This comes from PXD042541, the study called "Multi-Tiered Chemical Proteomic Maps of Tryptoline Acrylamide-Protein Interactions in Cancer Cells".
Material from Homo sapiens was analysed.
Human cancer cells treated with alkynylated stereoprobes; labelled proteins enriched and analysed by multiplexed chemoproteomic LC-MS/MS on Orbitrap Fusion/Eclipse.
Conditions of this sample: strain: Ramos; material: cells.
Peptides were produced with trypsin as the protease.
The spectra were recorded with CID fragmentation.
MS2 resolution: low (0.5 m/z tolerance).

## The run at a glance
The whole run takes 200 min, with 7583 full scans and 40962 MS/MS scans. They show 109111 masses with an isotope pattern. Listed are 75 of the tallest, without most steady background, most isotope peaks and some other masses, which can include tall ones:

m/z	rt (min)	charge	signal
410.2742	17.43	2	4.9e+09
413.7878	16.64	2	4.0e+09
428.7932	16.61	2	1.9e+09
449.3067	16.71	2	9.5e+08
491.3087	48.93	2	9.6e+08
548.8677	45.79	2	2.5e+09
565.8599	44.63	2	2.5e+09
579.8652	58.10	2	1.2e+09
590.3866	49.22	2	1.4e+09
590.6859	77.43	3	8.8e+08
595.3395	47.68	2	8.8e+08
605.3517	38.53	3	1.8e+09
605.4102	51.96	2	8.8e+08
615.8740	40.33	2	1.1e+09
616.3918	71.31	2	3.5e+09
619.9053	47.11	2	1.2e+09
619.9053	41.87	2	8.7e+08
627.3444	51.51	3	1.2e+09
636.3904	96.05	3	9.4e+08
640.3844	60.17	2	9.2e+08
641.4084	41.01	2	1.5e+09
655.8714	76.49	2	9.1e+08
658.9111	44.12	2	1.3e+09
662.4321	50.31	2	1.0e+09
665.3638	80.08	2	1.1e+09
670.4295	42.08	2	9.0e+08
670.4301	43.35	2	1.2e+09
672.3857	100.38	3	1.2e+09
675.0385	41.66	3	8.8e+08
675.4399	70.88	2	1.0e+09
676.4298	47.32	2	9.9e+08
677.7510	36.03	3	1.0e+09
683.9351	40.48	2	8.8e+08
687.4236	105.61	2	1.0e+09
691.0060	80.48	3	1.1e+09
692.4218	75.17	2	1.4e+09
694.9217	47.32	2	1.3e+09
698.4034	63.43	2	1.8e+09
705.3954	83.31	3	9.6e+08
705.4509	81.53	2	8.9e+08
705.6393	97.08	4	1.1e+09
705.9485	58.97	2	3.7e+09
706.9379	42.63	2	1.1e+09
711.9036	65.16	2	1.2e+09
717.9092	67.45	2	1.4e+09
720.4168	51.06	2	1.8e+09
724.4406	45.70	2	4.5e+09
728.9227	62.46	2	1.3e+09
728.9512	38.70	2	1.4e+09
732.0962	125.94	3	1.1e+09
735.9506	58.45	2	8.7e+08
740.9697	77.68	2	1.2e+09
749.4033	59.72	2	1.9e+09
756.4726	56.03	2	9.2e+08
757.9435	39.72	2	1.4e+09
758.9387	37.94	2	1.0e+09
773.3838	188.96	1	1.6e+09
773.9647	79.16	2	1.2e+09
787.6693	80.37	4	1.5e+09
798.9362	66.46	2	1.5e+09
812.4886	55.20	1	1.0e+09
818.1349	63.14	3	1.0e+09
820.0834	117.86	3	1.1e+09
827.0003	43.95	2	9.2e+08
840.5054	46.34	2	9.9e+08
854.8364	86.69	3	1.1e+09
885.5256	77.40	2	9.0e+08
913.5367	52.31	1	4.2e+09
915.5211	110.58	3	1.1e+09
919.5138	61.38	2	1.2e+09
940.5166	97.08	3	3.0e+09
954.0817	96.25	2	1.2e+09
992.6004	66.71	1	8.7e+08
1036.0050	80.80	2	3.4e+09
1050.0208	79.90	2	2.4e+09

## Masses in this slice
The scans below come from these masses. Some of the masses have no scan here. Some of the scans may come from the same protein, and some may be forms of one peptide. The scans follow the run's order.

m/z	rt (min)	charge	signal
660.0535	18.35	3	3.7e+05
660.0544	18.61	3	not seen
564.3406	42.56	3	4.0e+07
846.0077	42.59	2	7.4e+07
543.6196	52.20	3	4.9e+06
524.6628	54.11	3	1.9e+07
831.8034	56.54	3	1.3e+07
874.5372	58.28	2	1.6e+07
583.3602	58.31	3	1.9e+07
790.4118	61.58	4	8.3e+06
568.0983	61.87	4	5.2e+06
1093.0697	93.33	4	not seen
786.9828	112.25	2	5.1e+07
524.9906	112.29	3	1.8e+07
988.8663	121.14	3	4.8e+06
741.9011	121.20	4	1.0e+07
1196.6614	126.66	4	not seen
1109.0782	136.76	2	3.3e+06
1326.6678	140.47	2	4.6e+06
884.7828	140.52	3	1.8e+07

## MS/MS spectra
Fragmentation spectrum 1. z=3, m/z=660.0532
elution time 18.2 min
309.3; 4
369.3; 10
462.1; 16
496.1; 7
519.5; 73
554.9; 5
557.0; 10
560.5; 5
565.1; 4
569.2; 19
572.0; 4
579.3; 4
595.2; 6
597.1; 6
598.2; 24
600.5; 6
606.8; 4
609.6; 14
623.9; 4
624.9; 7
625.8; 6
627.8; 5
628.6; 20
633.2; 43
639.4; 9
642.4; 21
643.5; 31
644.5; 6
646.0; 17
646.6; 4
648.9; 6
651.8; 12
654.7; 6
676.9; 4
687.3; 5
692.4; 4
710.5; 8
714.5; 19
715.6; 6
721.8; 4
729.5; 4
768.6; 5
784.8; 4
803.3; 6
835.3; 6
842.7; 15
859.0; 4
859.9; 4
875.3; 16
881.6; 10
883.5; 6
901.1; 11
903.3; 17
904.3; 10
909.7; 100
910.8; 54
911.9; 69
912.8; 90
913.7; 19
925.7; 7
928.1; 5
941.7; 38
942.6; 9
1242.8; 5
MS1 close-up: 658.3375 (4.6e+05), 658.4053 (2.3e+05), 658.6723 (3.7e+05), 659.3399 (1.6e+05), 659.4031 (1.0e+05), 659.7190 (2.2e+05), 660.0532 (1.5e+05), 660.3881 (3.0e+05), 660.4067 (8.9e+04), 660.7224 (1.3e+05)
Ion assignments:
* 714.5 = y7
* 842.7 = y9
* 941.7 = y10
* 369.3 = b1++
* 462.1 = b3++
* 519.5 = b4++
* 569.2 = b5++
* 633.2 = b7++
* 600.5 = y6-NH3
* 715.6 = y7 isotope
* 942.6 = y10 isotope
Top candidate: [+304.2071]-K[+304.2071]GQDVGAPNGALSR
P(correct): 98%

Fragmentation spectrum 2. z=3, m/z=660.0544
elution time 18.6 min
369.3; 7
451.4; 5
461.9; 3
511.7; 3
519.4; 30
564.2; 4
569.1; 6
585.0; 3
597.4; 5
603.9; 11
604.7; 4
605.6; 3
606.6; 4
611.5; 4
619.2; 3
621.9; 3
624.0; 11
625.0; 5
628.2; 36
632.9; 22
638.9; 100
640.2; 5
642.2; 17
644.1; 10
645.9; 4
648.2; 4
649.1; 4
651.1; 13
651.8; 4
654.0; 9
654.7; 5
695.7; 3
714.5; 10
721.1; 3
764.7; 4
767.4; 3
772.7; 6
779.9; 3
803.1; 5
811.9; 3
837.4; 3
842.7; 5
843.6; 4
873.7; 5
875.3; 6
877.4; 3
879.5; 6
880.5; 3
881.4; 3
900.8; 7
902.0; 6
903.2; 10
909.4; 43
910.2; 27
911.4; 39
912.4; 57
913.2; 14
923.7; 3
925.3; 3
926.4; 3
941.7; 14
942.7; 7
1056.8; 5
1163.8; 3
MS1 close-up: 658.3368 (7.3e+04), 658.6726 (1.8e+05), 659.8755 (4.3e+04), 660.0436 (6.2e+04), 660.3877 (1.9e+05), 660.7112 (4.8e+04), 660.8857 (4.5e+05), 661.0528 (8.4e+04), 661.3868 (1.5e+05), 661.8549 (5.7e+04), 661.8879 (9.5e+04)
The same precursor as scan 1 and at about the same time. The peaks in common include that scan's b4++, b7++, y7 and y10.
Ion assignments:
* 714.5 = y7
* 941.7 = y10
* 519.4 = b4++
* 632.9 = b7++
* 624.0 = b7-H2O++
* 654.0 = parent-H2O+++
* 942.7 = y10 isotope
Top candidate: [+304.2071]-K[+304.2071]GQDVGAPNGALSR
P(correct): 90%

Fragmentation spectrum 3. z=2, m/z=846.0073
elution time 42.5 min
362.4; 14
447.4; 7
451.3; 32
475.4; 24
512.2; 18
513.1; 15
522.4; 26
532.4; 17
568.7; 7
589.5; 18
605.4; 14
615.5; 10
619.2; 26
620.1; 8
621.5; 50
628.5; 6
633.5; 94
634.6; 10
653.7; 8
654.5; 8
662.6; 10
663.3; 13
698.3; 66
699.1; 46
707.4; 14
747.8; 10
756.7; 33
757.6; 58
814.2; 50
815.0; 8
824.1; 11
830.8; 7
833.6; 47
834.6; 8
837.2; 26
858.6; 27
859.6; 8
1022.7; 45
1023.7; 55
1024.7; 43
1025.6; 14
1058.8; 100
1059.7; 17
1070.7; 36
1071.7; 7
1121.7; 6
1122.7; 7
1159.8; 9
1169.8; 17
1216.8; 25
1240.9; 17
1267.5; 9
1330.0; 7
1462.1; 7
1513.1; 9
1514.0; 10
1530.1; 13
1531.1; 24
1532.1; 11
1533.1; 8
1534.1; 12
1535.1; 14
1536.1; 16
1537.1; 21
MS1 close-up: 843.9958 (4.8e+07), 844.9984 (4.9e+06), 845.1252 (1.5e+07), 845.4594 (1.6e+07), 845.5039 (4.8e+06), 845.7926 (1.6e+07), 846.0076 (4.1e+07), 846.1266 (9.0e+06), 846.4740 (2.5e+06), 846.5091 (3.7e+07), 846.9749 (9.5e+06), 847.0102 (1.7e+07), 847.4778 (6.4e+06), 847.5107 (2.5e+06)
Ion assignments:
* 451.3 = y1
* 522.4 = y2
* 621.5 = y3
* 833.6 = y5
* 1058.8 = y7
* 1159.8 = y8
* 1216.8 = y9
* 1330.0 = y10
* 362.4 = b1
* 475.4 = b2
* 532.4 = b3
* 633.5 = b4
* 858.6 = b6
* 1070.7 = b8
* 1169.8 = b9
* 1240.9 = b10
* 615.5 = b4-H2O
* 447.4 = a2
* 605.4 = a4
* 837.2 = parent-H2O++
* 634.6 = b4 isotope
* 834.6 = y5 isotope
* 859.6 = b6 isotope
* 1059.7 = y7 isotope
* 1071.7 = b8 isotope
Top candidate: [+304.2071]-GIGTPQPDVAK[+304.2071]
P(correct): 99%

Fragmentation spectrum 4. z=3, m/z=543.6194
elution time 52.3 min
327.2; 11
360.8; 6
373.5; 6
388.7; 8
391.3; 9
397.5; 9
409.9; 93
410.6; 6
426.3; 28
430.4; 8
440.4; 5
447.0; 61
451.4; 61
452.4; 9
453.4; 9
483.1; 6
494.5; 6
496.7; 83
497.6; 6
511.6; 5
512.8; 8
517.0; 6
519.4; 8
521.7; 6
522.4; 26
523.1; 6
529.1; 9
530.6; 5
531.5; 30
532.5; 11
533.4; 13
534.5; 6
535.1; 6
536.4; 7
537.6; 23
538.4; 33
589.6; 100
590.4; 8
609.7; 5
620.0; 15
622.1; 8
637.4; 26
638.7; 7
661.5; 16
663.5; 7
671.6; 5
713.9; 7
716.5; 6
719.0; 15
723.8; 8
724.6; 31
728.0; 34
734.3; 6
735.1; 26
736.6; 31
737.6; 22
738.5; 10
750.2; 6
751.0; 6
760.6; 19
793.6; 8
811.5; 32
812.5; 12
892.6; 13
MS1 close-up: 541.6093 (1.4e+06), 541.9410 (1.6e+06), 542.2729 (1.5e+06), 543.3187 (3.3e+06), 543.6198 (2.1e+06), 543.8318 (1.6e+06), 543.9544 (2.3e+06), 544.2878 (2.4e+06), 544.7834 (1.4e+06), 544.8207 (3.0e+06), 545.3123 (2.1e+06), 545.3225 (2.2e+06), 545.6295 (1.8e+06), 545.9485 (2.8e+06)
Ion assignments:
* 391.3 = y3
* 538.4 = y4
* 724.6 = y5
* 811.5 = y6
* 590.4 = b2
* 409.9 = b4++
* 620.0 = b7++
* 663.5 = b8++
* 728.0 = b9++
* 719.0 = b9-H2O++
* 812.5 = y6 isotope
Top candidate: [+304.2071]-REIDSWFSER
P(correct): 98%

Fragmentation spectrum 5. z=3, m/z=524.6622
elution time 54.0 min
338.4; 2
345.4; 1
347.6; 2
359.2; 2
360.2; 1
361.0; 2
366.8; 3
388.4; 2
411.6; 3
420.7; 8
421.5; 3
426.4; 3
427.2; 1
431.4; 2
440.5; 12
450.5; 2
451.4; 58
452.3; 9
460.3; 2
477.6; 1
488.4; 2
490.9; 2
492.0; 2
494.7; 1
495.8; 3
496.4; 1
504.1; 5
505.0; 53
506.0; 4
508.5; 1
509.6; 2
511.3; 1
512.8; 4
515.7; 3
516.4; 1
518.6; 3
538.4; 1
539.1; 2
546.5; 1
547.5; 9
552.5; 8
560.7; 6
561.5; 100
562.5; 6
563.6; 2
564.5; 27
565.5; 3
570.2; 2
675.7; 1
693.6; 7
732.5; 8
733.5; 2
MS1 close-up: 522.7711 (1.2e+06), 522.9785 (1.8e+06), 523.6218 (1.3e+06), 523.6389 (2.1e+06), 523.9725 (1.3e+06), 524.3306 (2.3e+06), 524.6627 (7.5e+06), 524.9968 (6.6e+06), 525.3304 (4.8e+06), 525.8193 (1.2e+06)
Ion assignments: none
Top candidate: unknown

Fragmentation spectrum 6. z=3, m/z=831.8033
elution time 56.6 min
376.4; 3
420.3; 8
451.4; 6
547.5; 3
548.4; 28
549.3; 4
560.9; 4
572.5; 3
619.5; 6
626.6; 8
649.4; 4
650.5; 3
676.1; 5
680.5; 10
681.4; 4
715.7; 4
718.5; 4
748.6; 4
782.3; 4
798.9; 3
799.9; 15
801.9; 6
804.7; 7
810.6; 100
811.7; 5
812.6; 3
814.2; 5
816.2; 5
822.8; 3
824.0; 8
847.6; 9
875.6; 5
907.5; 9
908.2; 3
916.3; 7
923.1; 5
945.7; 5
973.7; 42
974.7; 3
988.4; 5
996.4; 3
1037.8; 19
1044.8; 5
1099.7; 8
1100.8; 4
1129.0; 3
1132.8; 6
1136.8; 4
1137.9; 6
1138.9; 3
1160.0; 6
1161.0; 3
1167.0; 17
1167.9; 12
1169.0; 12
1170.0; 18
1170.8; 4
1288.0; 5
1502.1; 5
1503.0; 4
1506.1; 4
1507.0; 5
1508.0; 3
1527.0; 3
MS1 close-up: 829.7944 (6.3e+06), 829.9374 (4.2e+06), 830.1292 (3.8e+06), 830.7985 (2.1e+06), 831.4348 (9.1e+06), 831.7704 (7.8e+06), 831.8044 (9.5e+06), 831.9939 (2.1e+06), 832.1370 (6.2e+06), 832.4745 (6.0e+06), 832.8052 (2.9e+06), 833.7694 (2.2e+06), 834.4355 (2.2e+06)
Ion assignments:
* 451.4 = y1
* 548.4 = y2
* 824.0 = y8++
* 923.1 = y10++
* 1037.8 = y13++
* 420.3 = b1
* 649.4 = b4
* 748.6 = b5
* 847.6 = b6
* 973.7 = b12++
* 907.5 = b11-H2O++ or b11-NH3++
* 549.3 = y2 isotope
Top candidate: [+304.2071]-N[+0.9840]GGDVVPQYYK[+304.2071]DPK[+304.2071]
P(correct): 98%

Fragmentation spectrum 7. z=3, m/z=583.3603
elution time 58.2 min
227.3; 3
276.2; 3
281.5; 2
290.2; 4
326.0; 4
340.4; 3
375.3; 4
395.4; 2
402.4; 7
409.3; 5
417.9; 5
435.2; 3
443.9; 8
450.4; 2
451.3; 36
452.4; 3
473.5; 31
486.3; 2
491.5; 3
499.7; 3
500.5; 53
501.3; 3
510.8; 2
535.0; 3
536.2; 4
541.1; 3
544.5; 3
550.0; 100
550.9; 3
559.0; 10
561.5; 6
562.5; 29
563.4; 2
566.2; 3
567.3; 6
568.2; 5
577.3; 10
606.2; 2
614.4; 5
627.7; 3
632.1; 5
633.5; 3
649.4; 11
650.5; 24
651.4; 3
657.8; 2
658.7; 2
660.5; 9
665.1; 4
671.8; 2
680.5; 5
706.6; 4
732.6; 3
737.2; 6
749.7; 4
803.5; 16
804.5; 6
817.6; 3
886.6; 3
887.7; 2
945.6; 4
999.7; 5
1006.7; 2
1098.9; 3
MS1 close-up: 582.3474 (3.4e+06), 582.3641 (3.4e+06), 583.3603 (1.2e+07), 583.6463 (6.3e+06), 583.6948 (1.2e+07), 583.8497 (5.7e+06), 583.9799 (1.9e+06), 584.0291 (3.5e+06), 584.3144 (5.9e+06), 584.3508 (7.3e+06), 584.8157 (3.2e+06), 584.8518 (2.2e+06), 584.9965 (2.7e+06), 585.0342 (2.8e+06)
Ion assignments:
* 451.3 = y1
* 650.5 = y3
* 749.7 = y4
* 660.5 = b3
* 886.6 = b5
* 443.9 = b5++
* 999.7 = b6
* 500.5 = b6++
* 1098.9 = b7
* 550.0 = b7++
* 649.4 = b9++
* 562.5 = y2-NH3
* 633.5 = y3-NH3
* 577.3 = parent-H2O+++
* 452.4 = y1 isotope
* 563.4 = y2-NH3 isotope
* 651.4 = y3 isotope
* 887.7 = b5 isotope
Top candidate: [+304.2071]-LNQPELVAQK[+304.2071]
P(correct): 99%

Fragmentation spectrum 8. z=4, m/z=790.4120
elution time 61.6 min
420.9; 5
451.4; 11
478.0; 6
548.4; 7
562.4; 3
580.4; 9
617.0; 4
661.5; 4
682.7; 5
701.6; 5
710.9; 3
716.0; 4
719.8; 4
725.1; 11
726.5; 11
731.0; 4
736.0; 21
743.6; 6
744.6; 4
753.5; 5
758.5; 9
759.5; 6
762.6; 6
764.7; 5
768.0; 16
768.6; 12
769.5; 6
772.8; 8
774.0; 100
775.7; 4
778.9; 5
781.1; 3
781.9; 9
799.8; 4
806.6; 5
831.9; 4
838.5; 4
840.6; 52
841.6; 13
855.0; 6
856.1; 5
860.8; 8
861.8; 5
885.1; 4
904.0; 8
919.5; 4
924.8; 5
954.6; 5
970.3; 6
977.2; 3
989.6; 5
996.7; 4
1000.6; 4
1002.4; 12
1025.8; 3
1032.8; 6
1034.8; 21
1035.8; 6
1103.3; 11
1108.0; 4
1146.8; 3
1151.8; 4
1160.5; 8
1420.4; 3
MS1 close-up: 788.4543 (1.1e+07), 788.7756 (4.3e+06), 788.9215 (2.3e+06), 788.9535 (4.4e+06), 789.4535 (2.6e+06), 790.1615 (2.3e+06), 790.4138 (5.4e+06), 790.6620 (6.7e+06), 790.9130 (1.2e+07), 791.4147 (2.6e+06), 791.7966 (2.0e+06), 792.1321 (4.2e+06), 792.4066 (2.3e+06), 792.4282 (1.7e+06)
Ion assignments:
* 451.4 = y1
* 580.4 = y2
* 743.6 = y3
* 840.6 = y4
* 954.6 = y5
* 924.8 = y12++
* 1032.8 = y14++
* 1146.8 = y16++
* 725.1 = b11++
* 781.9 = b12++
* 970.3 = b15++
* 1034.8 = b16++
* 1103.3 = b17++
* 736.0 = b17+++
* 1160.5 = b18++
* 774.0 = b18+++
* 726.5 = y3-NH3
* 768.0 = b18-H2O+++
* 841.6 = y4 isotope
Top candidate: [+304.2071]-TVGFGTNNSEHITYLEHNPYEK[+304.2071]
P(correct): 99%

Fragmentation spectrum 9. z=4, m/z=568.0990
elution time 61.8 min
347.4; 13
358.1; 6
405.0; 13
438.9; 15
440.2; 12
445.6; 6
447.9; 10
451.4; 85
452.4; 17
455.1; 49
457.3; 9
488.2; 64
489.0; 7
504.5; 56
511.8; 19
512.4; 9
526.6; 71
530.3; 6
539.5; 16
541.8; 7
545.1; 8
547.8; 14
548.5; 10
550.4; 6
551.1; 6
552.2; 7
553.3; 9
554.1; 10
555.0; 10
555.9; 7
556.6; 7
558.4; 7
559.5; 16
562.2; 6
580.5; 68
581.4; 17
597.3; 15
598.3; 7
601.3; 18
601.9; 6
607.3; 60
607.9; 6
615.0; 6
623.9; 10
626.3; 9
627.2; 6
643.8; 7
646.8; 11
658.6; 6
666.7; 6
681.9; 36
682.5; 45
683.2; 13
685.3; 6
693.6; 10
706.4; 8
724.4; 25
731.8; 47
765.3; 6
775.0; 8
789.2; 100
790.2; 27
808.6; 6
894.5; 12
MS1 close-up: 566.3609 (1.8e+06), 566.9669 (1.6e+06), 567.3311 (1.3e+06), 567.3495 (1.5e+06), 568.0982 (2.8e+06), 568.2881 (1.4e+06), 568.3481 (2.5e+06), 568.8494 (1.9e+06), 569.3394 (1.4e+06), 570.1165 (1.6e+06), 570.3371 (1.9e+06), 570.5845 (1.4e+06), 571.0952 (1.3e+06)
Ion assignments:
* 451.4 = y1
* 580.5 = y2
* 693.6 = y3
* 347.4 = y3++
* 808.6 = y4
* 405.0 = y4++
* 511.8 = b4++
* 646.8 = b7++
* 681.9 = b8++
* 731.8 = b9++
* 789.2 = b10++
* 452.4 = y1 isotope
* 581.4 = y2 isotope
Top candidate: [+304.2071]-TALK[+304.2071]DPGAVDLEK[+304.2071]
P(correct): 99%

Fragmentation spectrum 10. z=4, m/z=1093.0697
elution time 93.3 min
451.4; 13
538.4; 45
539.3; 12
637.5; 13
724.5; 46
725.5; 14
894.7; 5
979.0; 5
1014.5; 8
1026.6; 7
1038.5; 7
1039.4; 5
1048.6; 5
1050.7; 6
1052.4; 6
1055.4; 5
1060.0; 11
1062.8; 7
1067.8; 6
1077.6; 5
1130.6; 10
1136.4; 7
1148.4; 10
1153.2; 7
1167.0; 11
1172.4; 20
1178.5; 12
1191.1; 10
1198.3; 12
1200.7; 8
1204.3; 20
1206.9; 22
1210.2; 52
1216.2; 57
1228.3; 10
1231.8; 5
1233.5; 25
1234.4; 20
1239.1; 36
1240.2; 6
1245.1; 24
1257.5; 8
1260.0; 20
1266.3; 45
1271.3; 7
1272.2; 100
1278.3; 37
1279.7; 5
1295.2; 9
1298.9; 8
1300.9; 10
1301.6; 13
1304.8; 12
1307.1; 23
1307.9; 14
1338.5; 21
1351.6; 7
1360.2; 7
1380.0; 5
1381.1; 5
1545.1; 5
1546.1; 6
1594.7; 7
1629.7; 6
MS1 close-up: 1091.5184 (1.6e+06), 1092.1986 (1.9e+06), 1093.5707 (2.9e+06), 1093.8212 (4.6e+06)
Ion assignments:
* 451.4 = y1
* 538.4 = y2
* 637.5 = y3
* 724.5 = y4
* 894.7 = y6
* 979.0 = y18++
* 1178.5 = y22++
* 1279.7 = y35+++
* 1231.8 = b8
* 1206.9 = b19++
* 1257.5 = b20++
* 1351.6 = b22++
* 1380.0 = b23++
* 1026.6 = y19-H2O++
* 1301.6 = b9-NH3
* 539.3 = y2 isotope
* 725.5 = y4 isotope
Top candidate: [+304.2071]-NNQTVLEQSIETTNHVVSITTSGPGTGDSDSGISVSK[+304.2071] picked at isotope +1
P(correct): 80%
Could also be: other (20%)

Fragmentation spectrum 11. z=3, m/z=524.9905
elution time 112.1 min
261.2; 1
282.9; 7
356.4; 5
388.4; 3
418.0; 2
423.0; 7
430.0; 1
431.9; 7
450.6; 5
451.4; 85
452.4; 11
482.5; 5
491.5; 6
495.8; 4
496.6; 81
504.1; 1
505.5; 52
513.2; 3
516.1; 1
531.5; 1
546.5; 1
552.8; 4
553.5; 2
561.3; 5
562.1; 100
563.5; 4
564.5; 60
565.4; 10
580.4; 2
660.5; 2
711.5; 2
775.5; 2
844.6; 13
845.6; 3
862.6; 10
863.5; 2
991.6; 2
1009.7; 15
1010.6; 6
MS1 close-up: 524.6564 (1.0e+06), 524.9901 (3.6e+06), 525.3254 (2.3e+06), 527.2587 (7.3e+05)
Ion assignments:
* 451.4 = y1
* 564.5 = y2
* 282.9 = y2++
* 711.5 = y3
* 356.4 = y3++
* 531.5 = b2
* 660.5 = b3
* 775.5 = b4
* 388.4 = b4++
* 862.6 = b5
* 431.9 = b5++
* 1009.7 = b6
* 505.5 = b6++
* 562.1 = b7++
* 844.6 = b5-H2O
* 423.0 = b5-H2O++
* 496.6 = b6-H2O++
* 552.8 = b7-H2O++
* 452.4 = y1 isotope
* 565.4 = y2 isotope
* 845.6 = b5-H2O isotope
* 863.5 = b5 isotope
* 1010.6 = b6 isotope
Top candidate: [+304.2071]-ILEDSFLK[+304.2071]
P(correct): 99%

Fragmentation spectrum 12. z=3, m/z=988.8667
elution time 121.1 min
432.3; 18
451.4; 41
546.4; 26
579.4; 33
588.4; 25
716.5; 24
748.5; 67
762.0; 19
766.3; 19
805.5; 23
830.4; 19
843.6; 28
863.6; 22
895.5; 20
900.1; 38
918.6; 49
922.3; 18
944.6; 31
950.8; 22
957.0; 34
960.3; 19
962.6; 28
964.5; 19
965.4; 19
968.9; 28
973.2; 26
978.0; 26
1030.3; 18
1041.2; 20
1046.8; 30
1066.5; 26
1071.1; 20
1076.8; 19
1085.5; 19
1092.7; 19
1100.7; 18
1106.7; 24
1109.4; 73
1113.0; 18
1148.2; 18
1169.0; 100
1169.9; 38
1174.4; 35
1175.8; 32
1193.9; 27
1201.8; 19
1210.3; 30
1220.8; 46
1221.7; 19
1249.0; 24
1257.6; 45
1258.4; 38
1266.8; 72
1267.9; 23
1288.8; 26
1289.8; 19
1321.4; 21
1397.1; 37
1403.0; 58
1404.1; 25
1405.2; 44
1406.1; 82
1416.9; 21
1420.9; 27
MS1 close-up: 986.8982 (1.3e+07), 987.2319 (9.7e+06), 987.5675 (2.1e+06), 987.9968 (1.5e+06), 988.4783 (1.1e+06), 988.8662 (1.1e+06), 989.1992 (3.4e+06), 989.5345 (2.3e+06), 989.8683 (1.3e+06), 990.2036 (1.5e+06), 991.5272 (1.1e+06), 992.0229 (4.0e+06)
Ion assignments:
* 451.4 = y1
* 579.4 = y2
* 716.5 = y3
* 863.6 = y4
* 432.3 = y4++
* 1106.7 = y6
* 1220.8 = y7
* 1420.9 = y9
* 895.5 = y12++
* 960.3 = y13++
* 1109.4 = y16++
* 1210.3 = y18++
* 1266.8 = y19++
* 546.4 = b2
* 748.5 = b4
* 805.5 = b5
* 918.6 = b6
* 1046.8 = b7
* 1175.8 = b8
* 1288.8 = b9
* 1416.9 = b10
* 1193.9 = b18++
* 1257.6 = b19++
* 1221.7 = y7 isotope
* 1289.8 = b9 isotope
Top candidate: [+304.2071]-QLSDGIQELQQSLNQDFHQK[+304.2071]
P(correct): 99%

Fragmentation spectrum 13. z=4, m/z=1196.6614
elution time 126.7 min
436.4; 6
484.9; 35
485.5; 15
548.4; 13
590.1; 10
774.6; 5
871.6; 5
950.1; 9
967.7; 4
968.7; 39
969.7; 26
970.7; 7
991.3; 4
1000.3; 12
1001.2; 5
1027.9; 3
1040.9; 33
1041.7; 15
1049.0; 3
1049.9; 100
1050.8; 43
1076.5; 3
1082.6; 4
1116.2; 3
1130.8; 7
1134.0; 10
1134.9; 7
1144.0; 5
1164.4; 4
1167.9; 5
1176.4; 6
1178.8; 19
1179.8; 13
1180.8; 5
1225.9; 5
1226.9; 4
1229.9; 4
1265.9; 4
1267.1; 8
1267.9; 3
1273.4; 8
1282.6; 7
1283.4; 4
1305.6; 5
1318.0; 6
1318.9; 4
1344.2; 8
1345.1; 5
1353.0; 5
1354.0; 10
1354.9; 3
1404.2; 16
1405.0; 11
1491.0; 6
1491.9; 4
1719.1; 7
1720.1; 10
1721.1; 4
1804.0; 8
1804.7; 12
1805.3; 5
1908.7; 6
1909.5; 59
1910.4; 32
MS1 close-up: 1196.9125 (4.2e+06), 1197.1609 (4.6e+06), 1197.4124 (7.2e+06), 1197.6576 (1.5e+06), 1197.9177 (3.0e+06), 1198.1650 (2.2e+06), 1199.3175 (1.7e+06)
Ion assignments:
* 548.4 = y2
* 774.6 = y4
* 871.6 = y5
* 436.4 = y5++
* 968.7 = y6
* 484.9 = y6++
* 1178.8 = y8
* 590.1 = y8++
* 1265.9 = y9
* 1353.0 = y10
* 1000.3 = b15++
* 1049.9 = b16++
* 1134.0 = b18++
* 1282.6 = b21++
* 1318.0 = b22++
* 1404.2 = b24++
* 1908.7 = b34++
* 1273.4 = b21-H2O++
* 969.7 = y6 isotope
* 1179.8 = y8 isotope
Top candidate: [+304.2071]-EVEQPRPQDSNLSLTVPAPTVAATPQLVTSSSPLPPPEPK[+304.2071]
P(correct): 90%

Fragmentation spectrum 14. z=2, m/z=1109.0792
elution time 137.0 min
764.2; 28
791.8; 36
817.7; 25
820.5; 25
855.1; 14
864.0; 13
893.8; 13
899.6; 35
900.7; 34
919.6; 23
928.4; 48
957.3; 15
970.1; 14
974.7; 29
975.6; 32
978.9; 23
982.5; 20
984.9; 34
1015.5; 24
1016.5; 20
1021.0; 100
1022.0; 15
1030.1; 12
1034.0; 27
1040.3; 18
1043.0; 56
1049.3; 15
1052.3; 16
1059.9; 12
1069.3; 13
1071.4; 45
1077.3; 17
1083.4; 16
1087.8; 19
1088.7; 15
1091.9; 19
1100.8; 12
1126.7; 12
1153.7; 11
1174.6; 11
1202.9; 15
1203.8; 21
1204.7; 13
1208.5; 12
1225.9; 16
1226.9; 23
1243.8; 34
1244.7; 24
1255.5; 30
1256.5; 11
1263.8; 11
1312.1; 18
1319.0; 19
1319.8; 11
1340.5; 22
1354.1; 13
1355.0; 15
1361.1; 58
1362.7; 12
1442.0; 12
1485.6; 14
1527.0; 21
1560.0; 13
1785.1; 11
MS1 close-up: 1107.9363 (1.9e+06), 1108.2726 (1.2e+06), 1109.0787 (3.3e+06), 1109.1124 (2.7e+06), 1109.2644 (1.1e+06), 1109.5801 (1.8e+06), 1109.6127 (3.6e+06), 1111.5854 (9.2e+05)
Ion assignments:
* 974.7 = y9
* 1202.9 = y11
* 1015.5 = b6
* 1243.8 = b8
* 1244.7 = b8 isotope
Top candidate: [+304.2071]-EFSMTDIDLTTLNISGR
P(correct): 60%
Could also be: other (40%)

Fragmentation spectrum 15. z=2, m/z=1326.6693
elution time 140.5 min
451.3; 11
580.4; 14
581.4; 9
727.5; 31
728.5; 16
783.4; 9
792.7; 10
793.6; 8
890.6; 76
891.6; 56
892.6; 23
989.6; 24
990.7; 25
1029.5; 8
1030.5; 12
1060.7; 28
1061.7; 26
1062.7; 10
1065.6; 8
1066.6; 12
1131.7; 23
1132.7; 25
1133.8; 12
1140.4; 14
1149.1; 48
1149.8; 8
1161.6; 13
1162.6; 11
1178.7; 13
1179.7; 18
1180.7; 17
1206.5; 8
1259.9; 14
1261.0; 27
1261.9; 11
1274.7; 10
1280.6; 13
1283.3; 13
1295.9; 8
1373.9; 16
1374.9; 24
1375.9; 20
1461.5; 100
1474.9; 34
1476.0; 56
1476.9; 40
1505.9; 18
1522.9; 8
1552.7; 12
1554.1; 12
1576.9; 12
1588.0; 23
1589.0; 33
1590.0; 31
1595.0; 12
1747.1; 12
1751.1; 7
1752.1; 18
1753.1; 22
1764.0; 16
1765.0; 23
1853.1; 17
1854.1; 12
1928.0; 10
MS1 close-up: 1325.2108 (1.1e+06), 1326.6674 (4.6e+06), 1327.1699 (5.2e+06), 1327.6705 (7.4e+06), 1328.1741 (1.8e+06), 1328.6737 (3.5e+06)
Ion assignments:
* 451.3 = y1
* 580.4 = y2
* 727.5 = y3
* 890.6 = y4
* 989.6 = y5
* 1060.7 = y6
* 1131.7 = y7
* 1259.9 = y8
* 1373.9 = y9
* 1474.9 = y10
* 1588.0 = y11
* 1751.1 = y12
* 1065.6 = b9
* 1178.7 = b10
* 783.4 = b7-H2O
* 1161.6 = b10-NH3
* 728.5 = y3 isotope
* 1162.6 = b10-NH3 isotope
Top candidate: ELDPTNMTYITNQAAVYFEK[+304.2071]
P(correct): 99%

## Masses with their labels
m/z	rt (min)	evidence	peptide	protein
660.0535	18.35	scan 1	[+304.2071]-K[+304.2071]GQDVGAPNGALSR	ZHX2
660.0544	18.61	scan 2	[+304.2071]-K[+304.2071]GQDVGAPNGALSR	ZHX2
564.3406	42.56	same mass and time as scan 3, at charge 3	[+304.2071]-GIGTPQPDVAK[+304.2071]	ZHX2
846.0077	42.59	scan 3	[+304.2071]-GIGTPQPDVAK[+304.2071]	ZHX2
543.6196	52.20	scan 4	[+304.2071]-REIDSWFSER	ZHX2 (or a close relative)
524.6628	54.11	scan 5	not assigned	-
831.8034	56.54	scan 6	[+304.2071]-N[+0.9840]GGDVVPQYYK[+304.2071]DPK[+304.2071]	ZHX2
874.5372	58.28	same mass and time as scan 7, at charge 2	[+304.2071]-LNQPELVAQK[+304.2071]	GABPA
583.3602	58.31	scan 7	[+304.2071]-LNQPELVAQK[+304.2071]	GABPA
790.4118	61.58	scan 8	[+304.2071]-TVGFGTNNSEHITYLEHNPYEK[+304.2071]	CDC5L
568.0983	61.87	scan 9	[+304.2071]-TALK[+304.2071]DPGAVDLEK[+304.2071]	MIF4GD
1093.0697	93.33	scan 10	[+304.2071]-NNQTVLEQSIETTNHVVSITTSGPGTGDSDSGISVSK[+304.2071] picked at isotope +1 (uncertain)	ZHX2, if the peptide is right
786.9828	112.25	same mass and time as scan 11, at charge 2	[+304.2071]-ILEDSFLK[+304.2071]	ZHX2
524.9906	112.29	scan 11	[+304.2071]-ILEDSFLK[+304.2071]	ZHX2
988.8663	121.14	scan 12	[+304.2071]-QLSDGIQELQQSLNQDFHQK[+304.2071]	NUF2
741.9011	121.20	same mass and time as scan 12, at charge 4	[+304.2071]-QLSDGIQELQQSLNQDFHQK[+304.2071]	NUF2
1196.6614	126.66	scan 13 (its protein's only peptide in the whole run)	[+304.2071]-EVEQPRPQDSNLSLTVPAPTVAATPQLVTSSSPLPPPEPK[+304.2071]	PHF8 (rests on one peptide)
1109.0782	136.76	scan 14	[+304.2071]-EFSMTDIDLTTLNISGR (uncertain)	GABPA, if the peptide is right
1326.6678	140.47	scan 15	ELDPTNMTYITNQAAVYFEK[+304.2071]	STIP1
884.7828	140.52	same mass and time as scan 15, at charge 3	ELDPTNMTYITNQAAVYFEK[+304.2071]	STIP1

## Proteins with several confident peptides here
- Scans 1, 2, 3, 4, 6 and 11: 5 peptides of Zinc fingers and homeoboxes protein 2 (ZHX2, Q9Y6X8). These scans cover residues 34-44, 543-550, 571-580, 600-613 and 722-735 of its 837 residues. 1 of the peptides could also come from a close relative. Scan 10 may belong here too.